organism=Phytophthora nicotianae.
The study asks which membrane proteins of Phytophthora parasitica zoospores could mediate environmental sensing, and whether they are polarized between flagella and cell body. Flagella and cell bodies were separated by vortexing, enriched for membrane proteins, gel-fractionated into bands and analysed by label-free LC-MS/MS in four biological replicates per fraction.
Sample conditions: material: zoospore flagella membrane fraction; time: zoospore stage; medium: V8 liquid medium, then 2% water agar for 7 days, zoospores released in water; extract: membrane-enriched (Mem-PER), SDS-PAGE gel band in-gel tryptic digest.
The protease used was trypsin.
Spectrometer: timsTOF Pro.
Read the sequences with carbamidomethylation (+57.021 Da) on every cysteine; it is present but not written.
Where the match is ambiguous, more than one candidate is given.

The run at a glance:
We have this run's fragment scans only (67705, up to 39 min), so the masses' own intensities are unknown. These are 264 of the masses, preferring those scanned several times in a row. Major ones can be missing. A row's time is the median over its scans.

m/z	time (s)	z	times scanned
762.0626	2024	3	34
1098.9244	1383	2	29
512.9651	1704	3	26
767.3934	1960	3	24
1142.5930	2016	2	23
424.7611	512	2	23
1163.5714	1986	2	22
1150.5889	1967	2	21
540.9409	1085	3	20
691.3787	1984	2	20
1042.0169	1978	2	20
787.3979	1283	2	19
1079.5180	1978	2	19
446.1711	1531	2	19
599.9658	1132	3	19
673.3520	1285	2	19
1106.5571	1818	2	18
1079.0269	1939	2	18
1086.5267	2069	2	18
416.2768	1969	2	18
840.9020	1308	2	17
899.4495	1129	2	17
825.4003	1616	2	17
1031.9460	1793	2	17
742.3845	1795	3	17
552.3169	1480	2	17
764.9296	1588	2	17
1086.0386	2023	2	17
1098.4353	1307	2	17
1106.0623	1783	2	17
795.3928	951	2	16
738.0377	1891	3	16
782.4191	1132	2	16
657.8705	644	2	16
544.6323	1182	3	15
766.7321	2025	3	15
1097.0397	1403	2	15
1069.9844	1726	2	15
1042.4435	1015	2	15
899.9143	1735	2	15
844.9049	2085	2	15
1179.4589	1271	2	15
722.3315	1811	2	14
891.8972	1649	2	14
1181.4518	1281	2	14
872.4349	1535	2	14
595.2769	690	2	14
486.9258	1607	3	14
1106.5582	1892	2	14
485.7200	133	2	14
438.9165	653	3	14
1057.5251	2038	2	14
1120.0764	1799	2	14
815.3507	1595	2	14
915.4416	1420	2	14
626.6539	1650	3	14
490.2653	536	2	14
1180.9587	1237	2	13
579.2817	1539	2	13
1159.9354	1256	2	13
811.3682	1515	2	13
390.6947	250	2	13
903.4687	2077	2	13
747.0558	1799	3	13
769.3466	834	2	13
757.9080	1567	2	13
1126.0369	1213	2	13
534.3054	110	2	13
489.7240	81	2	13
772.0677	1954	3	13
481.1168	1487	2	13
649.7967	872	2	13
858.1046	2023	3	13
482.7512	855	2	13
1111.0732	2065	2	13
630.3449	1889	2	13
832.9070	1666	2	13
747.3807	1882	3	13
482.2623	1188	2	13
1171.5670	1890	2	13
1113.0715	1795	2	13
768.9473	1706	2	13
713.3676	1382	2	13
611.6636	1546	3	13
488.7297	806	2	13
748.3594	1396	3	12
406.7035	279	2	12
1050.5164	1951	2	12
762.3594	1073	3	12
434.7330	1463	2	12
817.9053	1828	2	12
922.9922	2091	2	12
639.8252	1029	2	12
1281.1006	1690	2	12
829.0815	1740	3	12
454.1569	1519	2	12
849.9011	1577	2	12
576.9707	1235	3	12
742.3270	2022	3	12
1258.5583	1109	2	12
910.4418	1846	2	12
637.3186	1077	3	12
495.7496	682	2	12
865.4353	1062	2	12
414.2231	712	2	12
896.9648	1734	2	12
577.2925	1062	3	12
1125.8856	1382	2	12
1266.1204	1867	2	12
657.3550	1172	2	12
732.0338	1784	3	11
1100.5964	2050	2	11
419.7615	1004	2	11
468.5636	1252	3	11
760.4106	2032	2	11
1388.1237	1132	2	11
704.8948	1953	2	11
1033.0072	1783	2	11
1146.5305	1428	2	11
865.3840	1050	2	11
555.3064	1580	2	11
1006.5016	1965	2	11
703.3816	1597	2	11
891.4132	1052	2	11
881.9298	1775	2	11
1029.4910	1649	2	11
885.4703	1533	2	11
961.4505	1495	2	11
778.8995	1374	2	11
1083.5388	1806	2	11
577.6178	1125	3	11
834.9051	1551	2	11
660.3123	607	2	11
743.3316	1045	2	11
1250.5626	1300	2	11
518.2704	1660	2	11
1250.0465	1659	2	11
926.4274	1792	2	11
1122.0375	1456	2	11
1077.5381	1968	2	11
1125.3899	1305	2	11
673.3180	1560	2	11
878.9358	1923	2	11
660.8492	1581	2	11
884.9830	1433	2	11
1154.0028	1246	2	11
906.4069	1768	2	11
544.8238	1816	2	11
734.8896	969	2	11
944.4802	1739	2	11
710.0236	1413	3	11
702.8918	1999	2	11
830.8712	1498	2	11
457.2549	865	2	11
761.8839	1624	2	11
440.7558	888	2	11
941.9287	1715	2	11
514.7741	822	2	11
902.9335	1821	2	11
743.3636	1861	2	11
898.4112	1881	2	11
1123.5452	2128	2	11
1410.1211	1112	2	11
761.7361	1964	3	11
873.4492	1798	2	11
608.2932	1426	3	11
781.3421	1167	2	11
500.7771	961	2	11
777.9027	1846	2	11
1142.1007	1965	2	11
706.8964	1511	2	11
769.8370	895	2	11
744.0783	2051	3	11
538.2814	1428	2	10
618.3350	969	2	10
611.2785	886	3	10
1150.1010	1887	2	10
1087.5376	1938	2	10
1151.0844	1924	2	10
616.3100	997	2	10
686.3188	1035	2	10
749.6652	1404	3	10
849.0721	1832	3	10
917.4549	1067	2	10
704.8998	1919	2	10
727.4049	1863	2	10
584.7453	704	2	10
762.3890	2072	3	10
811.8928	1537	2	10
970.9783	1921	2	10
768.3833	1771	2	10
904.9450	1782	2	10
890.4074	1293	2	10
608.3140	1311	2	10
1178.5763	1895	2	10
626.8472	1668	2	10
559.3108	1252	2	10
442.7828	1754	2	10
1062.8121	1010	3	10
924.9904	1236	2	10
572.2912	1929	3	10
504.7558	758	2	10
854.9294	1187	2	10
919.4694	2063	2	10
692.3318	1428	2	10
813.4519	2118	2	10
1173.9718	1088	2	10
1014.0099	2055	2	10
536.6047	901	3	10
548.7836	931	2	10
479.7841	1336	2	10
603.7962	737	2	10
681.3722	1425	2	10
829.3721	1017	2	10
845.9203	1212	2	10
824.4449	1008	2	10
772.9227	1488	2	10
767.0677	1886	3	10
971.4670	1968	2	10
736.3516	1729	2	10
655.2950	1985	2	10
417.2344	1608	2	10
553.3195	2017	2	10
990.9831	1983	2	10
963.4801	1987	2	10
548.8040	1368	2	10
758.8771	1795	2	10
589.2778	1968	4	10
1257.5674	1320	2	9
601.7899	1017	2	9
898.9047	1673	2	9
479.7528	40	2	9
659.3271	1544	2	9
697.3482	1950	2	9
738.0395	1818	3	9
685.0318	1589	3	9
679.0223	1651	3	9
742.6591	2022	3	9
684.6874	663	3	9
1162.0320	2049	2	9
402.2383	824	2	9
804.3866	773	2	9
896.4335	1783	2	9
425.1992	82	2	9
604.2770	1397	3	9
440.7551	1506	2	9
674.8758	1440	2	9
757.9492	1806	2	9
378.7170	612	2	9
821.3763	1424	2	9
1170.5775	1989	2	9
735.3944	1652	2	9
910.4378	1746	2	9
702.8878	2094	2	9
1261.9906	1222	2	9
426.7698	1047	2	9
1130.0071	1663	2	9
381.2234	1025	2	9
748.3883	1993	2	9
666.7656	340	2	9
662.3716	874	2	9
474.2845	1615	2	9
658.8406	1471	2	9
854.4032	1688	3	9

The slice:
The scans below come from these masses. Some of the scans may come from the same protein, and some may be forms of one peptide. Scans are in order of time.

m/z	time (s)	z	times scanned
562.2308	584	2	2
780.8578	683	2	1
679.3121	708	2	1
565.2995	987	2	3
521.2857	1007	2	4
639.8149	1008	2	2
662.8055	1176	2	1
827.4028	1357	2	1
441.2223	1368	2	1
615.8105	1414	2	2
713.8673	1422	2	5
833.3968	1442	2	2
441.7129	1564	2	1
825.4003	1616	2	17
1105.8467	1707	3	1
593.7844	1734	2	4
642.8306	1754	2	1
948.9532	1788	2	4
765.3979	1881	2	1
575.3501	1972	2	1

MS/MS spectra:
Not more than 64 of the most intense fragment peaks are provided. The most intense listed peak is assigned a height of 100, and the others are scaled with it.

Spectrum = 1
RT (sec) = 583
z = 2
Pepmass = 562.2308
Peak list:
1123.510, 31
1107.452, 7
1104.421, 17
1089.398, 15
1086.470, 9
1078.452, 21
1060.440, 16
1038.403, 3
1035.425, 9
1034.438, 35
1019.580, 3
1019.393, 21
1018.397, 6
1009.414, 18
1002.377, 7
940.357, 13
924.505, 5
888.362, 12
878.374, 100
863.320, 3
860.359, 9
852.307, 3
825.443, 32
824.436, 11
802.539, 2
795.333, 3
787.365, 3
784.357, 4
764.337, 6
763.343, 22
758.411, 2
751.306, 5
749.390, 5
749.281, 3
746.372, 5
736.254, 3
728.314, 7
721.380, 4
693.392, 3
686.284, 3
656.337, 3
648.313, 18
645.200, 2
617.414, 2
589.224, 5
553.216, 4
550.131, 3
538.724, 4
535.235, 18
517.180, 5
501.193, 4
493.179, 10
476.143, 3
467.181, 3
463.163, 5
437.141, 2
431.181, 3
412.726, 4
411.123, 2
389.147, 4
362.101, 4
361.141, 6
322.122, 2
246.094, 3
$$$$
Hits:
* NMDDLCGGNK | very high
Protein: 40S ribosomal protein S23 (AM587_10005545, A0A0W8DJX0)
Fragment ions: 246.094: b_2 | 362.101: MDD internal | 431.181: y_8-17(2+) | 476.143: b_4 | 535.235: y_5 | 553.216: precursor-18(2+) | 589.224: b_5 | 648.313: y_6 | 763.343: y_7 | 860.359: y_8-18 | 878.374: y_8 | 1009.414: y_9

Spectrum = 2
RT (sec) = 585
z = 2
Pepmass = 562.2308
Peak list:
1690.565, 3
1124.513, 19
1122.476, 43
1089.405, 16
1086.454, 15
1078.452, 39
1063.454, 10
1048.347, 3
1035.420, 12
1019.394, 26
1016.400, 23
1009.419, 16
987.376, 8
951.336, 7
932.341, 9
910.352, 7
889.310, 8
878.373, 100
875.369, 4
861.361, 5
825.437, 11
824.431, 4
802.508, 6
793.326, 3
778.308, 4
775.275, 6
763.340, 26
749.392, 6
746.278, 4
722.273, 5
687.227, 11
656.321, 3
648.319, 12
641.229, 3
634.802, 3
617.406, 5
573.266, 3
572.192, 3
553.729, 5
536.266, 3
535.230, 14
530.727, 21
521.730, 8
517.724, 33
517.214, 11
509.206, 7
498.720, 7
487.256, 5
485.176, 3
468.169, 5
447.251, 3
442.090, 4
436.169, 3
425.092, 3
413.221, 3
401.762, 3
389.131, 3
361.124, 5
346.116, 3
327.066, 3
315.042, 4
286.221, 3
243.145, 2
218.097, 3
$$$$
The same precursor as scan 1 and at about the same time. The peaks in common include scan 1's y_5, y_6, y_7, y_8 and y_9.
Hits:
* NMDDLCGGNK | very high
Protein: 40S ribosomal protein S23 (AM587_10005545, A0A0W8DJX0)
Fragment ions: 218.097: a_2 | 243.145: y_2-18 | 361.124: b_3 | 535.230: y_5 | 553.729: precursor-17(2+) | 572.192: b_5-17 | 648.319: y_6 | 763.340: y_7 | 861.361: y_8-17 | 878.373: y_8 | 1009.419: y_9

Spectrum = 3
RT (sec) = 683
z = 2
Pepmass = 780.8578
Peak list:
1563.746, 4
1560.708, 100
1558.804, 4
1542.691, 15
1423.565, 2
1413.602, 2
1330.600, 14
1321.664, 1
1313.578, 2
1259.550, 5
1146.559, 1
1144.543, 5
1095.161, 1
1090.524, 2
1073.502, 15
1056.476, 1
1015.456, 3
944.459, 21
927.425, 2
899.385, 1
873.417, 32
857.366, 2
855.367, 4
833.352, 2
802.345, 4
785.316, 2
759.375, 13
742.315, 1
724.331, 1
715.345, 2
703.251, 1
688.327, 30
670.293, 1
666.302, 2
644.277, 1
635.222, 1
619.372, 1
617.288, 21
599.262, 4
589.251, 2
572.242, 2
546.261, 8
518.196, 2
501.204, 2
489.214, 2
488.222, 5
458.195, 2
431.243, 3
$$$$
Hits:
* MVADAEANAAADQQR | very high
Protein: Chaperone dnaK (AM587_10010429, W2HXT6)
Fragment ions: 431.243: y_3 | 488.222: b_5 | 546.261: y_4 | 617.288: y_5 | 670.293: b_7-18 | 688.327: y_6 | 715.345: y_14(2+) | 759.375: y_7 | 785.316: b_8-17 | 802.345: b_8 | 855.367: b_9-18 | 873.417: y_8 | 927.425: y_9-17 | 944.459: y_9 | 1015.456: b_11 | 1056.476: y_10-17 | 1073.502: y_10 | 1144.543: y_11 | 1259.550: y_12 | 1313.578: y_13-17 | 1330.600: y_13 | 1560.708: precursor

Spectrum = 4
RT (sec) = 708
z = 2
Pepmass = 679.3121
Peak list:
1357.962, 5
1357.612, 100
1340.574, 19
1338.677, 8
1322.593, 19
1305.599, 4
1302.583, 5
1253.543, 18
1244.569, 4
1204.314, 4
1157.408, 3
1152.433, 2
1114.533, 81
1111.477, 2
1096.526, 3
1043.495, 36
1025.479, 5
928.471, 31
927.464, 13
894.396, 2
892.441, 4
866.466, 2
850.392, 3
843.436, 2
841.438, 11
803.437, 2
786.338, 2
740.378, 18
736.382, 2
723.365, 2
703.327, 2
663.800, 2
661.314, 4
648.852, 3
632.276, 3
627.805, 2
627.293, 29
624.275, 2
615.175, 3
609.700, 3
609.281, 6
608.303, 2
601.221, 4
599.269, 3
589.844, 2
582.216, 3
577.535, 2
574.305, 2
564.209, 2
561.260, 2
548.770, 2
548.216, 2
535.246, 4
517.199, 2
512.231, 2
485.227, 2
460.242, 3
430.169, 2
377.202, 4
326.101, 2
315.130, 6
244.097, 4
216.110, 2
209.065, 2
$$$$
Hits:
* NEADSTLYSTEK | very high
Protein: Chaperone dnaK (AM587_10010429, W2HXT6)
Fragment ions: 244.097: b_2 | 315.130: b_3 | 377.202: y_3 | 517.199: b_5 | 548.770: y_10-18(2+) | 601.221: b_6-17 | 609.281: y_5-18 | 627.293: y_5 | 723.365: y_6-17 | 740.378: y_6 | 841.438: y_7 | 894.396: b_8 | 928.471: y_8 | 1025.479: y_9-18 | 1043.495: y_9 | 1096.526: y_10-18 | 1114.533: y_10 | 1357.612: precursor

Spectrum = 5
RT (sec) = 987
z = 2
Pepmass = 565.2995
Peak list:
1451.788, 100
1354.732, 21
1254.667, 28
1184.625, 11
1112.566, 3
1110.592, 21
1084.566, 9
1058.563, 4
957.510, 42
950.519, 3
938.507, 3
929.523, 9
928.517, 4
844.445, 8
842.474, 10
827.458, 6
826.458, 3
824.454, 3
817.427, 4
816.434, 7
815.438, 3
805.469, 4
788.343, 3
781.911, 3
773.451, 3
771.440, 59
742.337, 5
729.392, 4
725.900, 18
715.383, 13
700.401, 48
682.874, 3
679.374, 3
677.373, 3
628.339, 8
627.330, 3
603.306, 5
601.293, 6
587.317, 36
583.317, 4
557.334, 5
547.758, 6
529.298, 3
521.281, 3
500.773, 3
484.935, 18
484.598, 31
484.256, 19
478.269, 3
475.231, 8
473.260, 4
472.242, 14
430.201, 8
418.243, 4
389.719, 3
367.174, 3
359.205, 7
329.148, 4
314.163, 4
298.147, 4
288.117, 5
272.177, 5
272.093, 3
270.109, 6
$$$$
Hits:
* ATDAAILDSPR | very high
Protein: 40S ribosomal protein S23 (AM587_10005545, A0A0W8DJX0)
Fragment ions: 270.109: b_3-18 | 272.177: y_2 | 288.117: b_3 | 359.205: y_3 | 430.201: b_5 | 587.317: y_5 | 700.401: y_6 | 771.440: y_7 | 824.454: y_8-18 | 842.474: y_8 | 957.510: y_9 | 1058.563: y_10

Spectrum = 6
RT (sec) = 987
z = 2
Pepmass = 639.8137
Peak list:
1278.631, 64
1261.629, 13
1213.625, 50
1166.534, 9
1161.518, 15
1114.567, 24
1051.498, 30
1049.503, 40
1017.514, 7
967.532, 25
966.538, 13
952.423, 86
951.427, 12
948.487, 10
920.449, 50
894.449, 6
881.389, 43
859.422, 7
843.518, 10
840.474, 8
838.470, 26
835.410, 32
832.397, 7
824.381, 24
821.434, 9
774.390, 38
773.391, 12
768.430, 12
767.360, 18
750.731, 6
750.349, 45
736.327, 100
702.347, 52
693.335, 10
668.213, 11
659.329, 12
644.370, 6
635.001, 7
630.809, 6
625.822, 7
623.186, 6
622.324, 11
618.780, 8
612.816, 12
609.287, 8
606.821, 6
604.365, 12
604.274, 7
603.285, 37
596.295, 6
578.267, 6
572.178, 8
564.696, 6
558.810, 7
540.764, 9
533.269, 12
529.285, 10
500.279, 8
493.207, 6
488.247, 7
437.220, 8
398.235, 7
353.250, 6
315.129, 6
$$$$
Hits:
* AGVVAMGAVSCEK | high
Protein: 40S ribosomal protein S23 (AM587_10005545, A0A0W8DJX0)
Fragment ions: 398.235: b_5 | 529.285: b_6 | 604.274: y_5-18 | 630.809: precursor-18(2+) | 693.335: y_6 | 750.349: y_7 | 881.389: y_8 | 952.423: y_9 | 1051.498: y_10 | 1278.631: precursor

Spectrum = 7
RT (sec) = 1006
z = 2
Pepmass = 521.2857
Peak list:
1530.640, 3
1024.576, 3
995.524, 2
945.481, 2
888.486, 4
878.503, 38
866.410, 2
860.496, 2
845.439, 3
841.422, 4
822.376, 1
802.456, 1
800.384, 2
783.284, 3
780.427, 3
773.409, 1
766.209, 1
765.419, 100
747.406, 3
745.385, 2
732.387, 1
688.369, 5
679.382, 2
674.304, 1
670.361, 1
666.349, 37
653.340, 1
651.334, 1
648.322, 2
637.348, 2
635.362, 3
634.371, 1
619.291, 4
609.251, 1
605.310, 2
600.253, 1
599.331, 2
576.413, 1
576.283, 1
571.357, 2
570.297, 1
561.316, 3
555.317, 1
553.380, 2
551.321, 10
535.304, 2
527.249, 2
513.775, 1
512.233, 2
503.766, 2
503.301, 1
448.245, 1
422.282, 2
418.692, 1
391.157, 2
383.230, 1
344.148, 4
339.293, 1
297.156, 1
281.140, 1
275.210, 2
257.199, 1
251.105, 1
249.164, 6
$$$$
Hits:
* YLVDEFKK | very high
Protein: Chaperone dnaK (AM587_10010429, W2HXT6)
Fragment ions: 249.164: a_2 | 257.199: y_2-18 | 275.210: y_2 | 344.148: VDE internal | 422.282: y_3 | 551.321: y_4 | 666.349: y_5 | 747.406: y_6-18 | 765.419: y_6 | 860.496: y_7-18 | 878.503: y_7

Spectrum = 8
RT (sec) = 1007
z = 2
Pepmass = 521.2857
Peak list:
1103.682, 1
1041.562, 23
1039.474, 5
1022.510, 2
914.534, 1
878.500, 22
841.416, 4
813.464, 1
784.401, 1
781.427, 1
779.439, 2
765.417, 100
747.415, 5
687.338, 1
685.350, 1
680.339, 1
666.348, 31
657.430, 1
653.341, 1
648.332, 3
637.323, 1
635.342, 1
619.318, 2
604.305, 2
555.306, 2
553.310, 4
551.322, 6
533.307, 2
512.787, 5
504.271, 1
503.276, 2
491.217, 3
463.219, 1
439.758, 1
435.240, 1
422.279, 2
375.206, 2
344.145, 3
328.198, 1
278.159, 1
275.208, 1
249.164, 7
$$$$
The same precursor as scan 7 and at about the same time. Recurring here: scan 7's y_2, y_3, y_4, y_5, y_6 and y_7.
Hits:
* YLVDEFKK | very high
Protein: Chaperone dnaK (AM587_10010429, W2HXT6)
Fragment ions: 249.164: a_2 | 275.208: y_2 | 344.145: VDE internal | 422.279: y_3 | 439.758: y_7(2+) | 491.217: VDEF internal | 533.307: y_4-18 | 551.322: y_4 | 648.332: y_5-18 | 666.348: y_5 | 747.415: y_6-18 | 765.417: y_6 | 878.500: y_7 | 1041.562: precursor

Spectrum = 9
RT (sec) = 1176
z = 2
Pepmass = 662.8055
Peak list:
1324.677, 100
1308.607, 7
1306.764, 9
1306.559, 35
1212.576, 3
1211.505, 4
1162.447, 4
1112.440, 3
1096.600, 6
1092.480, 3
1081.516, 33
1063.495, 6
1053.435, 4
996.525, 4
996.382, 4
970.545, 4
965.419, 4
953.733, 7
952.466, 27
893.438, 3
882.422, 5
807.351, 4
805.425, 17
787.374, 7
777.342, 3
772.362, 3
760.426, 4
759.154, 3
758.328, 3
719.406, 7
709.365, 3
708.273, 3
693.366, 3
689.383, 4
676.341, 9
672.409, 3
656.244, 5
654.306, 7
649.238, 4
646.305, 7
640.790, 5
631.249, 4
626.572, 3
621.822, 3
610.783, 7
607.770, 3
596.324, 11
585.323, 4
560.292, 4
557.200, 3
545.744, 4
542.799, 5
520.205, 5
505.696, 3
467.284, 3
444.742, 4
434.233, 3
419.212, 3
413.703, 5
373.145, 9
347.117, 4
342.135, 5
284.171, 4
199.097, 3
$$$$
Hits:
* NEEFEEIAESK | moderate
Protein: VTT domain-containing protein (L917_18004, W2KBG7), if the peptide is right
Fragment ions: 434.233: y_4 | 520.205: b_4 | 649.238: b_5 | 676.341: y_6 | 787.374: y_7-18 | 952.466: y_8 | 1063.495: y_9-18 | 1081.516: y_9

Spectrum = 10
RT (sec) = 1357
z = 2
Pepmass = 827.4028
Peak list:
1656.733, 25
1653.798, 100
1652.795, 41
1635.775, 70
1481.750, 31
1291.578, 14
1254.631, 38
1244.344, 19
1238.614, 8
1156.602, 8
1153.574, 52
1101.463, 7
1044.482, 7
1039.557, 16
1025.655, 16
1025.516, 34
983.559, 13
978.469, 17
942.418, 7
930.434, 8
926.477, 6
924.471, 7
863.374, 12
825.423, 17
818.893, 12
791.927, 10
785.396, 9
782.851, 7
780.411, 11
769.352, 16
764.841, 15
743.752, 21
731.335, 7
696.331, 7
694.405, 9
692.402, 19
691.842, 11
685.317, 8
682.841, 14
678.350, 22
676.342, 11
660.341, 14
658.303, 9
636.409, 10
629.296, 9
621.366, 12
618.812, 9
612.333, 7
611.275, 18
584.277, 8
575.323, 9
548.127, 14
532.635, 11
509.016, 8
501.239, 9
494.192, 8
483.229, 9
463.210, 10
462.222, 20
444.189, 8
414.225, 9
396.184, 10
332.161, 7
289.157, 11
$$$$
Hits:
* GDVQTQTFTTIDEAK | very high
Protein: a variant or close relative of 40S ribosomal protein S23 (AM587_10005545, A0A0W8DJX0)
Fragment ions: 462.222: y_4 | 483.229: b_5-18 | 501.239: b_5 | 611.275: b_6-18 | 618.812: y_11-18(2+) | 629.296: b_6 | 676.342: y_6 | 682.841: y_12-18(2+) | 691.842: y_12(2+) | 818.893: precursor-17(2+) | 924.471: y_8 | 978.469: b_9 | 1025.516: y_9 | 1153.574: y_10 | 1254.631: y_11 | 1481.750: y_13 | 1653.798: precursor

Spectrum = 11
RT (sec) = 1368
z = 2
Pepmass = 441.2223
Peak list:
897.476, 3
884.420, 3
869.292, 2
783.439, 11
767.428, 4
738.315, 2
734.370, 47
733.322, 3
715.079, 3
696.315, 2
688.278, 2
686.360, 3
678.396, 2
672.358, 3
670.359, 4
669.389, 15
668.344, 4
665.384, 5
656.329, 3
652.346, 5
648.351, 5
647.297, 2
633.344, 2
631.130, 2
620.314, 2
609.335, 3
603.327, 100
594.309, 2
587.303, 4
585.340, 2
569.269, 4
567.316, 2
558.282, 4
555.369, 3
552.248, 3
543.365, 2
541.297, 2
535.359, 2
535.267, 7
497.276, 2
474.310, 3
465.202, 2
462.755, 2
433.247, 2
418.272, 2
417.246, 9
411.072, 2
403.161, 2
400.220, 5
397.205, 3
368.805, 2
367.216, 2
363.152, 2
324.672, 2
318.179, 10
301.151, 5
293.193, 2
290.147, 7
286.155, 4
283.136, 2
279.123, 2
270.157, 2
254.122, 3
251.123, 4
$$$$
Hits:
* FMWVNGK | high
Protein: 40S ribosomal protein S23 (AM587_10005545, A0A0W8DJX0)
Fragment ions: 251.123: a_2 | 286.155: WV internal | 301.151: y_3-17 | 318.179: y_3 | 400.220: y_4-17 | 417.246: y_4 | 465.202: b_3 | 603.327: y_5 | 734.370: y_6

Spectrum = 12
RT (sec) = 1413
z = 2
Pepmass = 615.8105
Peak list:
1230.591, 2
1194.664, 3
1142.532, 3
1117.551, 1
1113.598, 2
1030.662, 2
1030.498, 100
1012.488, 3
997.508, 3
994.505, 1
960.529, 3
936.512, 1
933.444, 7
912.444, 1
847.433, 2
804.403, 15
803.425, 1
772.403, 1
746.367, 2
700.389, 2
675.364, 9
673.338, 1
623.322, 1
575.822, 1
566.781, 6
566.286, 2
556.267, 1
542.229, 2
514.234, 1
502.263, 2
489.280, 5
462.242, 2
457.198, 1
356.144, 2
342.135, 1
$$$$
Hits:
* VTPEEWGLGSR | very high
Protein: VTT domain-containing protein (L917_18004, W2KBG7)
Fragment ions: 356.144: PEE internal | 457.198: TPEE internal | 489.280: y_5 | 542.229: PEEW internal | 556.267: b_5 | 566.286: y_10(2+) | 675.364: y_6 | 804.403: y_7 | 912.444: b_8 | 933.444: y_8 | 1012.488: y_9-18 | 1030.498: y_9

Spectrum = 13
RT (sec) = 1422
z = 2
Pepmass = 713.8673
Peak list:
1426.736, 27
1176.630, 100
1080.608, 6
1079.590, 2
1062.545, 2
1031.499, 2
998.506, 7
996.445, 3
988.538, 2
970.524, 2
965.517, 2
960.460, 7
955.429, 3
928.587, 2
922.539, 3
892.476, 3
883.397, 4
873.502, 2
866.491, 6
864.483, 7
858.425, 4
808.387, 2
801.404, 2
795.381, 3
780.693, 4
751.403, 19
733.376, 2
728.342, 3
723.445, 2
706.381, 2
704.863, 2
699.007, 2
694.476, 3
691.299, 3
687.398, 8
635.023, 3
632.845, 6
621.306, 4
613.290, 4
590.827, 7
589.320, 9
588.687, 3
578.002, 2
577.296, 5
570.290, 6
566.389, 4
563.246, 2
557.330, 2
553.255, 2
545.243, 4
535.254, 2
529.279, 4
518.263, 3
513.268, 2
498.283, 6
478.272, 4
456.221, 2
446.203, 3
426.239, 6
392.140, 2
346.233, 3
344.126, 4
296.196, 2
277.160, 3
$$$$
Hits:
* YSPSQIGSM(ox)VLTK | moderate
Protein: Chaperone dnaK (AM587_10010429, W2HXT6), if the peptide is right
Fragment ions: 535.254: a_5 | 563.246: b_5 | 570.290: PSQIGS internal | 704.863: precursor-18(2+) | 751.403: y_7 | 864.483: y_8 | 1062.545: y_10-17 | 1176.630: y_11

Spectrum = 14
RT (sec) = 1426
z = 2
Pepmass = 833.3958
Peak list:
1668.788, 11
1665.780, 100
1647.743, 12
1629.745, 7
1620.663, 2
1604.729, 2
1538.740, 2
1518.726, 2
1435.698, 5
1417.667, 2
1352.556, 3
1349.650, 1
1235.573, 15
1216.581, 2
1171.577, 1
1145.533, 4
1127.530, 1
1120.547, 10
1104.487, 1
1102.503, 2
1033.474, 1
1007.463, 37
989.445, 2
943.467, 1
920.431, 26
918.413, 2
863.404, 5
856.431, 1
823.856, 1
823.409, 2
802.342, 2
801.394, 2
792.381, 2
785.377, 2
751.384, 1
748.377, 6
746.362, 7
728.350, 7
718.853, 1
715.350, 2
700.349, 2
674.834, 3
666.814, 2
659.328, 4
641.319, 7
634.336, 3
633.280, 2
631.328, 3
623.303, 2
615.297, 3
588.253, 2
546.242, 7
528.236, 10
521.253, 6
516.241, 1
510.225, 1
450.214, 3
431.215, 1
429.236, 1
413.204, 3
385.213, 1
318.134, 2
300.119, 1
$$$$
Hits:
* ETSIDLSGDNLAM(ox)QR | very high
Protein: Chaperone dnaK (AM587_10010429, W2HXT6)
Fragment ions: 300.119: b_3-18 | 318.134: b_3 | 413.204: b_4-18 | 429.236: SIDL internal | 431.215: b_4 | 450.214: y_3 | 521.253: y_4 | 528.236: b_5-18 | 546.242: b_5 | 634.336: y_5 | 641.319: b_6-18 | 659.328: b_6 | 674.834: y_12(2+) | 728.350: b_7-18 | 746.362: b_7 | 748.377: y_6 | 785.377: b_8-18 | 801.394: precursor-64(2+) | 856.431: y_8-64 | 863.404: y_7 | 918.413: b_9 | 920.431: y_8 | 943.467: y_9-64 | 989.445: y_9-18 | 1007.463: y_9 | 1120.547: y_10 | 1127.530: b_11-18 | 1145.533: b_11 | 1171.577: y_11-64 | 1216.581: b_12 | 1235.573: y_11 | 1417.667: y_13-18 | 1435.698: y_13 | 1518.726: y_14-18 | 1665.780: precursor

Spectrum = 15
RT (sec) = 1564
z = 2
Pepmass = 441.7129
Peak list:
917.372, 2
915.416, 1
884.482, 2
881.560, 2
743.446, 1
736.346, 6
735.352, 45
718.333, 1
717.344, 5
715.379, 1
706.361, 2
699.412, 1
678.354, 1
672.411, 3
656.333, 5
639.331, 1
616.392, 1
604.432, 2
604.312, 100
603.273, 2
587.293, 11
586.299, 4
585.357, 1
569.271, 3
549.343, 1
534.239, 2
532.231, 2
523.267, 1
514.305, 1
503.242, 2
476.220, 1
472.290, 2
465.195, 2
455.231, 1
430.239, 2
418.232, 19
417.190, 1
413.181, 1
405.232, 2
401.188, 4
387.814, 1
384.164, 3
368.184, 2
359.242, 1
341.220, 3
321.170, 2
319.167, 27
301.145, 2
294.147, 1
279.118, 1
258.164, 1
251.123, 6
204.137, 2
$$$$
Compared with scan 11, this peptide measures about 0.98 Da heavier. Shared peaks include scan 11's b_3. Shifted by that mass: scan 11's y_3 to 319.167, y_4 to 418.232, y_5 to 604.312, y_6 to 735.352.
Hits:
* FMWVN(deam)GK | very high
Protein: 40S ribosomal protein S23 (AM587_10005545, A0A0W8DJX0)
Fragment ions: 204.137: y_2 | 251.123: a_2 | 279.118: b_2 | 294.147: y_5-17(2+) | 319.167: y_3 | 368.184: y_6(2+) | 418.232: y_4 | 465.195: b_3 | 587.293: y_5-17 | 604.312: y_5 | 718.333: y_6-17 | 735.352: y_6

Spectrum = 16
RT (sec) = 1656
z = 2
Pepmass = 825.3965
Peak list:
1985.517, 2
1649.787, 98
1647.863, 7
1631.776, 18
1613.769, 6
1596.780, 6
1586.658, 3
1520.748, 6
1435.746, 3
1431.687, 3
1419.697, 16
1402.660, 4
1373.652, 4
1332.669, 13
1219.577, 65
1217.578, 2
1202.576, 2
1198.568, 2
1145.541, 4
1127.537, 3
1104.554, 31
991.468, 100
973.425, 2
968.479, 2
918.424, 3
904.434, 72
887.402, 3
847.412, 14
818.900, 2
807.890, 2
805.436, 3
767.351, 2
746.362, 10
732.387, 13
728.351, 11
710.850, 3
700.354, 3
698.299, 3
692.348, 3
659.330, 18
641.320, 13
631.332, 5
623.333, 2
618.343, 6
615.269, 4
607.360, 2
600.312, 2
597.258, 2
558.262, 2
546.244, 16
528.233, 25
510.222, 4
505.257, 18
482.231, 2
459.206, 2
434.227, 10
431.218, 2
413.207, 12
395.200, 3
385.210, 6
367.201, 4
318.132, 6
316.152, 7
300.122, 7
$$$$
Compared with scan 14, this peptide measures about 16.00 Da lighter. Recurring here: that scan's b_3, b_4, b_5, b_6, b_7 and b_11. Shifted by that mass: that scan's y_4 to 505.257, y_5 to 618.343, y_6 to 732.387, y_7 to 847.412, y_8 to 904.434.
Hits:
* ETSIDLSGDNLAMQR | very high
Protein: Chaperone dnaK (AM587_10010429, W2HXT6)
Fragment ions: 300.122: b_3-18 | 316.152: SID internal | 318.132: b_3 | 413.207: b_4-18 | 431.218: b_4 | 505.257: y_4 | 528.233: b_5-18 | 546.244: b_5 | 618.343: y_5 | 631.332: a_6 | 641.320: b_6-18 | 659.330: b_6 | 728.351: b_7-18 | 732.387: y_6 | 746.362: b_7 | 847.412: y_7 | 887.402: y_8-17 | 904.434: y_8 | 991.468: y_9 | 1104.554: y_10 | 1127.537: b_11-18 | 1145.541: b_11 | 1198.568: b_12-18 | 1219.577: y_11 | 1332.669: y_12 | 1402.660: y_13-17 | 1419.697: y_13 | 1520.748: y_14 | 1649.787: precursor

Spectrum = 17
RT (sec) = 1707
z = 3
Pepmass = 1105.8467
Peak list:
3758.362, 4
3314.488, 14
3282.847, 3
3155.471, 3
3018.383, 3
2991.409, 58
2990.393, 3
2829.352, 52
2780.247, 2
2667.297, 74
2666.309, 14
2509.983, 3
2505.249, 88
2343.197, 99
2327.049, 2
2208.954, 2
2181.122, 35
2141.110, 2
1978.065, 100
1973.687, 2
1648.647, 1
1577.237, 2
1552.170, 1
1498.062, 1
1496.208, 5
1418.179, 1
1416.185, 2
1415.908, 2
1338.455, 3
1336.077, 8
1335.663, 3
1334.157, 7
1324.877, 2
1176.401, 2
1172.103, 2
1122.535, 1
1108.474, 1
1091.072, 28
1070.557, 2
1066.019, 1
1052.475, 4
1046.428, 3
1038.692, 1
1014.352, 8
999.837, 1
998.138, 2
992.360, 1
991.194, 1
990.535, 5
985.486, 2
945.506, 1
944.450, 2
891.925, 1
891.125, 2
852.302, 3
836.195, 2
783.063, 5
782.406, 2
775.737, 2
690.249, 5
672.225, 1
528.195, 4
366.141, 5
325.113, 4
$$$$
Hits: no confident match

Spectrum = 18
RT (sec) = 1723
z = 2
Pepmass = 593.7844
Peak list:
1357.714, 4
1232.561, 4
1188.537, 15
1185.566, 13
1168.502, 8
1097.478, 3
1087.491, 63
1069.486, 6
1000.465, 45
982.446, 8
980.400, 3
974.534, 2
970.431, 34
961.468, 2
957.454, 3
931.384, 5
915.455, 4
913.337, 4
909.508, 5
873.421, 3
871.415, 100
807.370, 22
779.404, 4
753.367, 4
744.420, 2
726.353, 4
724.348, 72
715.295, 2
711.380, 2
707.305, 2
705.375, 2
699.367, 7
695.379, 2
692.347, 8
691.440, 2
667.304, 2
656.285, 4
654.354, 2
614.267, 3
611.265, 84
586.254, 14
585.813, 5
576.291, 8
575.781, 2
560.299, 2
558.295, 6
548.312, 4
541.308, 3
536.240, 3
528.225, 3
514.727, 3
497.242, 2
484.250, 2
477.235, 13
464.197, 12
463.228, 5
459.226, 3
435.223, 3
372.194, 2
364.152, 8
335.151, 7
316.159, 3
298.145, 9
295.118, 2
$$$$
Hits:
* VSEFLFECR | very high
Protein: VTT domain-containing protein (L917_18004, W2KBG7)
Fragment ions: 298.145: b_3-18 | 335.151: y_2 | 364.152: SEF internal | 464.197: y_3 | 477.235: SEFL internal | 558.295: b_5-18 | 611.265: y_4 | 724.348: y_5 | 871.415: y_6 | 982.446: y_7-18 | 1000.465: y_7 | 1069.486: y_8-18 | 1087.491: y_8

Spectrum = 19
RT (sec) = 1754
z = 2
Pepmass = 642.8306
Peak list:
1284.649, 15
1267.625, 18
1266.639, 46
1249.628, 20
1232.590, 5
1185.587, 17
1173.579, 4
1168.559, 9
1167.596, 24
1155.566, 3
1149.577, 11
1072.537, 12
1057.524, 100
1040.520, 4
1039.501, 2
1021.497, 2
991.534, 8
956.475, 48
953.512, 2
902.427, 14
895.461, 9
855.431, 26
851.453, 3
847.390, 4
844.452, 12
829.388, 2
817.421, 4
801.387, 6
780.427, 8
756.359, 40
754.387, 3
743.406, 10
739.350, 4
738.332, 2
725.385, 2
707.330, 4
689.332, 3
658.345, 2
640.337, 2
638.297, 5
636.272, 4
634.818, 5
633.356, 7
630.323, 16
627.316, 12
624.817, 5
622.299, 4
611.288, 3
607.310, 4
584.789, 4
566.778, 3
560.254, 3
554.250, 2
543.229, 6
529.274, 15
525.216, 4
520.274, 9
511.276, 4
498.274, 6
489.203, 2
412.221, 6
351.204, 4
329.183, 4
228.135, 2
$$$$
Hits:
* VQTTVEEFFGK | very high
Protein: Chaperone dnaK (AM587_10010429, W2HXT6)
Fragment ions: 228.135: b_2 | 329.183: b_3 | 351.204: y_3 | 412.221: b_4-18 | 498.274: y_4 | 627.316: y_5 | 640.337: b_6-18 | 658.345: b_6 | 756.359: y_6 | 855.431: y_7 | 956.475: y_8 | 1057.524: y_9 | 1168.559: y_10-17 | 1185.587: y_10 | 1284.649: precursor

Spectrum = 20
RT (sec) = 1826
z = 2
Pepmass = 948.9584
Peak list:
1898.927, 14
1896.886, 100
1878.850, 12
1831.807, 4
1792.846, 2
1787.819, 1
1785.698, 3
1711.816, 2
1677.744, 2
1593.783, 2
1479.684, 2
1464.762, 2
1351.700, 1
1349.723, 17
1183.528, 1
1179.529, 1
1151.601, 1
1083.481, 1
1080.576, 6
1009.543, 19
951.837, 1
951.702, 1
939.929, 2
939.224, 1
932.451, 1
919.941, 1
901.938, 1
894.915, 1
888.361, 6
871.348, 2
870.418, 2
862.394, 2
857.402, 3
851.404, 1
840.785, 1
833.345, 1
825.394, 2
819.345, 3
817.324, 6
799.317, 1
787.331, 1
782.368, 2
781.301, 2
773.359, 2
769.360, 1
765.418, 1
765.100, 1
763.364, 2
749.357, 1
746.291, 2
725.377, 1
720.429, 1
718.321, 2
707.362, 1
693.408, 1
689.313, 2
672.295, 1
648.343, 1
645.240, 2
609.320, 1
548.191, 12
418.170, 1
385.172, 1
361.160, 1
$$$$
Hits:
* TDSEDPTAAPFGVVAYEK | very high
Protein: 40S ribosomal protein S23 (AM587_10005545, A0A0W8DJX0)
Fragment ions: 385.172: DPTA internal | 548.191: b_5 | 609.320: y_5 | 645.240: b_6 | 746.291: b_7 | 765.418: y_7 | 799.317: b_8-18 | 817.324: b_8 | 888.361: b_9 | 939.929: precursor-18(2+) | 1009.543: y_9 | 1080.576: y_10 | 1151.601: y_11 | 1349.723: y_13 | 1464.762: y_14 | 1593.783: y_15 | 1896.886: precursor

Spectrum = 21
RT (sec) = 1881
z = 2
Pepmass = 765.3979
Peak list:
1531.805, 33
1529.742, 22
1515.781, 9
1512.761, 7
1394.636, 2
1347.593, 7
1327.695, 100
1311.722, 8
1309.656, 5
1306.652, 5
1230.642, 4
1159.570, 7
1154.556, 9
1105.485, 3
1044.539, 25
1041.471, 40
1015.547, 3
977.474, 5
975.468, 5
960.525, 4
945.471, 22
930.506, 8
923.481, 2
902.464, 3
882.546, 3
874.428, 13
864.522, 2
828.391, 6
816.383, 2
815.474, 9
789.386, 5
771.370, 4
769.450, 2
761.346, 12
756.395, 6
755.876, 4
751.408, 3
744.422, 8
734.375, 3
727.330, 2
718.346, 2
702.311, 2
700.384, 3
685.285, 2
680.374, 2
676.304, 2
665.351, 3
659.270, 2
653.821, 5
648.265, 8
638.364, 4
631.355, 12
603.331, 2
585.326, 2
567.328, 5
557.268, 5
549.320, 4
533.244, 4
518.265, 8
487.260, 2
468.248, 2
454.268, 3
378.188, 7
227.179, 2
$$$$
Hits:
* TTPSVVAILDNDER | very high
Protein: Chaperone dnaK (AM587_10010429, W2HXT6)
Fragment ions: 454.268: PSVVA internal | 468.248: b_5-18 | 585.326: b_6 | 648.265: y_5 | 756.395: precursor-18(2+) | 761.346: y_6 | 769.450: b_8 | 864.522: b_9-18 | 874.428: y_7 | 945.471: y_8 | 1044.539: y_9 | 1230.642: y_11 | 1327.695: y_12
Another precursor seems to contribute: AIDQEFGSFENFK (2+), giving 771.370: y_6 | 828.391: y_7 | 975.468: y_8 | 1347.593: y_11

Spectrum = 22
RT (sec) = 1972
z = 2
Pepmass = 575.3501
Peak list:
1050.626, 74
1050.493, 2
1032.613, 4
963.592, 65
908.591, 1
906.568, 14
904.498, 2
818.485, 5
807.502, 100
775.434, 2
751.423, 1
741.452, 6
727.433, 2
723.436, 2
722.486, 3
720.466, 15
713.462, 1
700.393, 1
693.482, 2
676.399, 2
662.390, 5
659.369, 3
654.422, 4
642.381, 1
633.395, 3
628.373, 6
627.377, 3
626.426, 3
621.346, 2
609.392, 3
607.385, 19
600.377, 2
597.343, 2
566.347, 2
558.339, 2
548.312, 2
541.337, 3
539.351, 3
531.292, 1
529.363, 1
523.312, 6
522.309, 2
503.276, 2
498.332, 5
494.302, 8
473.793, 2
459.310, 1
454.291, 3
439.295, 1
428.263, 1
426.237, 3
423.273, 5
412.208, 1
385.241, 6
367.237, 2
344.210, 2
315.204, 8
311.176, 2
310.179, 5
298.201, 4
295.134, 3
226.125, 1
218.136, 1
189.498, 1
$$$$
Hits:
* VSGVSLLALYK | very high
Protein: 40S ribosomal protein S23 (AM587_10005545, A0A0W8DJX0)
Fragment ions: 310.179: y_2 | 473.793: y_9-17(2+) | 494.302: y_4 | 566.347: precursor-18(2+) | 607.385: y_5 | 720.466: y_6 | 727.433: b_8 | 807.502: y_7 | 906.568: y_8 | 963.592: y_9 | 1032.613: y_10-18 | 1050.626: y_10

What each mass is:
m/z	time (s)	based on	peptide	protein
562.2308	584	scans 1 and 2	NMDDLCGGNK	40S ribosomal protein S23 (A0A0W8DJX0)
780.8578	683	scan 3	MVADAEANAAADQQR	Chaperone dnaK (W2HXT6)
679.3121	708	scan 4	NEADSTLYSTEK	Chaperone dnaK (W2HXT6)
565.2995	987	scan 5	ATDAAILDSPR	40S ribosomal protein S23 (A0A0W8DJX0)
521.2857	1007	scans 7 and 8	YLVDEFKK	Chaperone dnaK (W2HXT6)
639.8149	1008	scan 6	AGVVAMGAVSCEK	40S ribosomal protein S23 (A0A0W8DJX0)
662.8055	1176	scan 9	NEEFEEIAESK (uncertain)	VTT domain-containing protein (W2KBG7), if the peptide is right
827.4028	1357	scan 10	GDVQTQTFTTIDEAK	a variant or close relative of 40S ribosomal protein S23 (A0A0W8DJX0)
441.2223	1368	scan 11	FMWVNGK	40S ribosomal protein S23 (A0A0W8DJX0)
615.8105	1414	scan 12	VTPEEWGLGSR	VTT domain-containing protein (W2KBG7)
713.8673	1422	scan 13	YSPSQIGSM(ox)VLTK (uncertain)	Chaperone dnaK (W2HXT6), if the peptide is right
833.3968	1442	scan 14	ETSIDLSGDNLAM(ox)QR	Chaperone dnaK (W2HXT6)
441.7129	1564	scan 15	FMWVN(deam)GK	40S ribosomal protein S23 (A0A0W8DJX0)
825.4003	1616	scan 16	ETSIDLSGDNLAMQR	Chaperone dnaK (W2HXT6)
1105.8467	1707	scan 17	unlabelled	-
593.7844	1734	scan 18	VSEFLFECR	VTT domain-containing protein (W2KBG7)
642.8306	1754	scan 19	VQTTVEEFFGK	Chaperone dnaK (W2HXT6)
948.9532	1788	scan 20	TDSEDPTAAPFGVVAYEK	40S ribosomal protein S23 (A0A0W8DJX0)
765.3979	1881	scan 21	TTPSVVAILDNDER	Chaperone dnaK (W2HXT6)
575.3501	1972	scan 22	VSGVSLLALYK	40S ribosomal protein S23 (A0A0W8DJX0)

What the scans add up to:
- Scans 1, 2, 5, 6, 10, 11, 15, 20 and 22: 7 peptides of 40S ribosomal protein S23 (AM587_10005545, A0A0W8DJX0) or of its close relatives.
- Scans 3, 4, 7, 8, 14, 16, 19 and 21: 6 peptides of Chaperone dnaK (AM587_10010429, W2HXT6). These scans cover residues 57-70, 257-279, 367-377, 533-547 and 555-566 of its 648 residues. Scan 13 may belong here too.
- Scans 12 and 18: 2 peptides of VTT domain-containing protein (L917_18004, W2KBG7). These scans cover residues 302-321 of its 387 residues. Scan 9 may belong here too.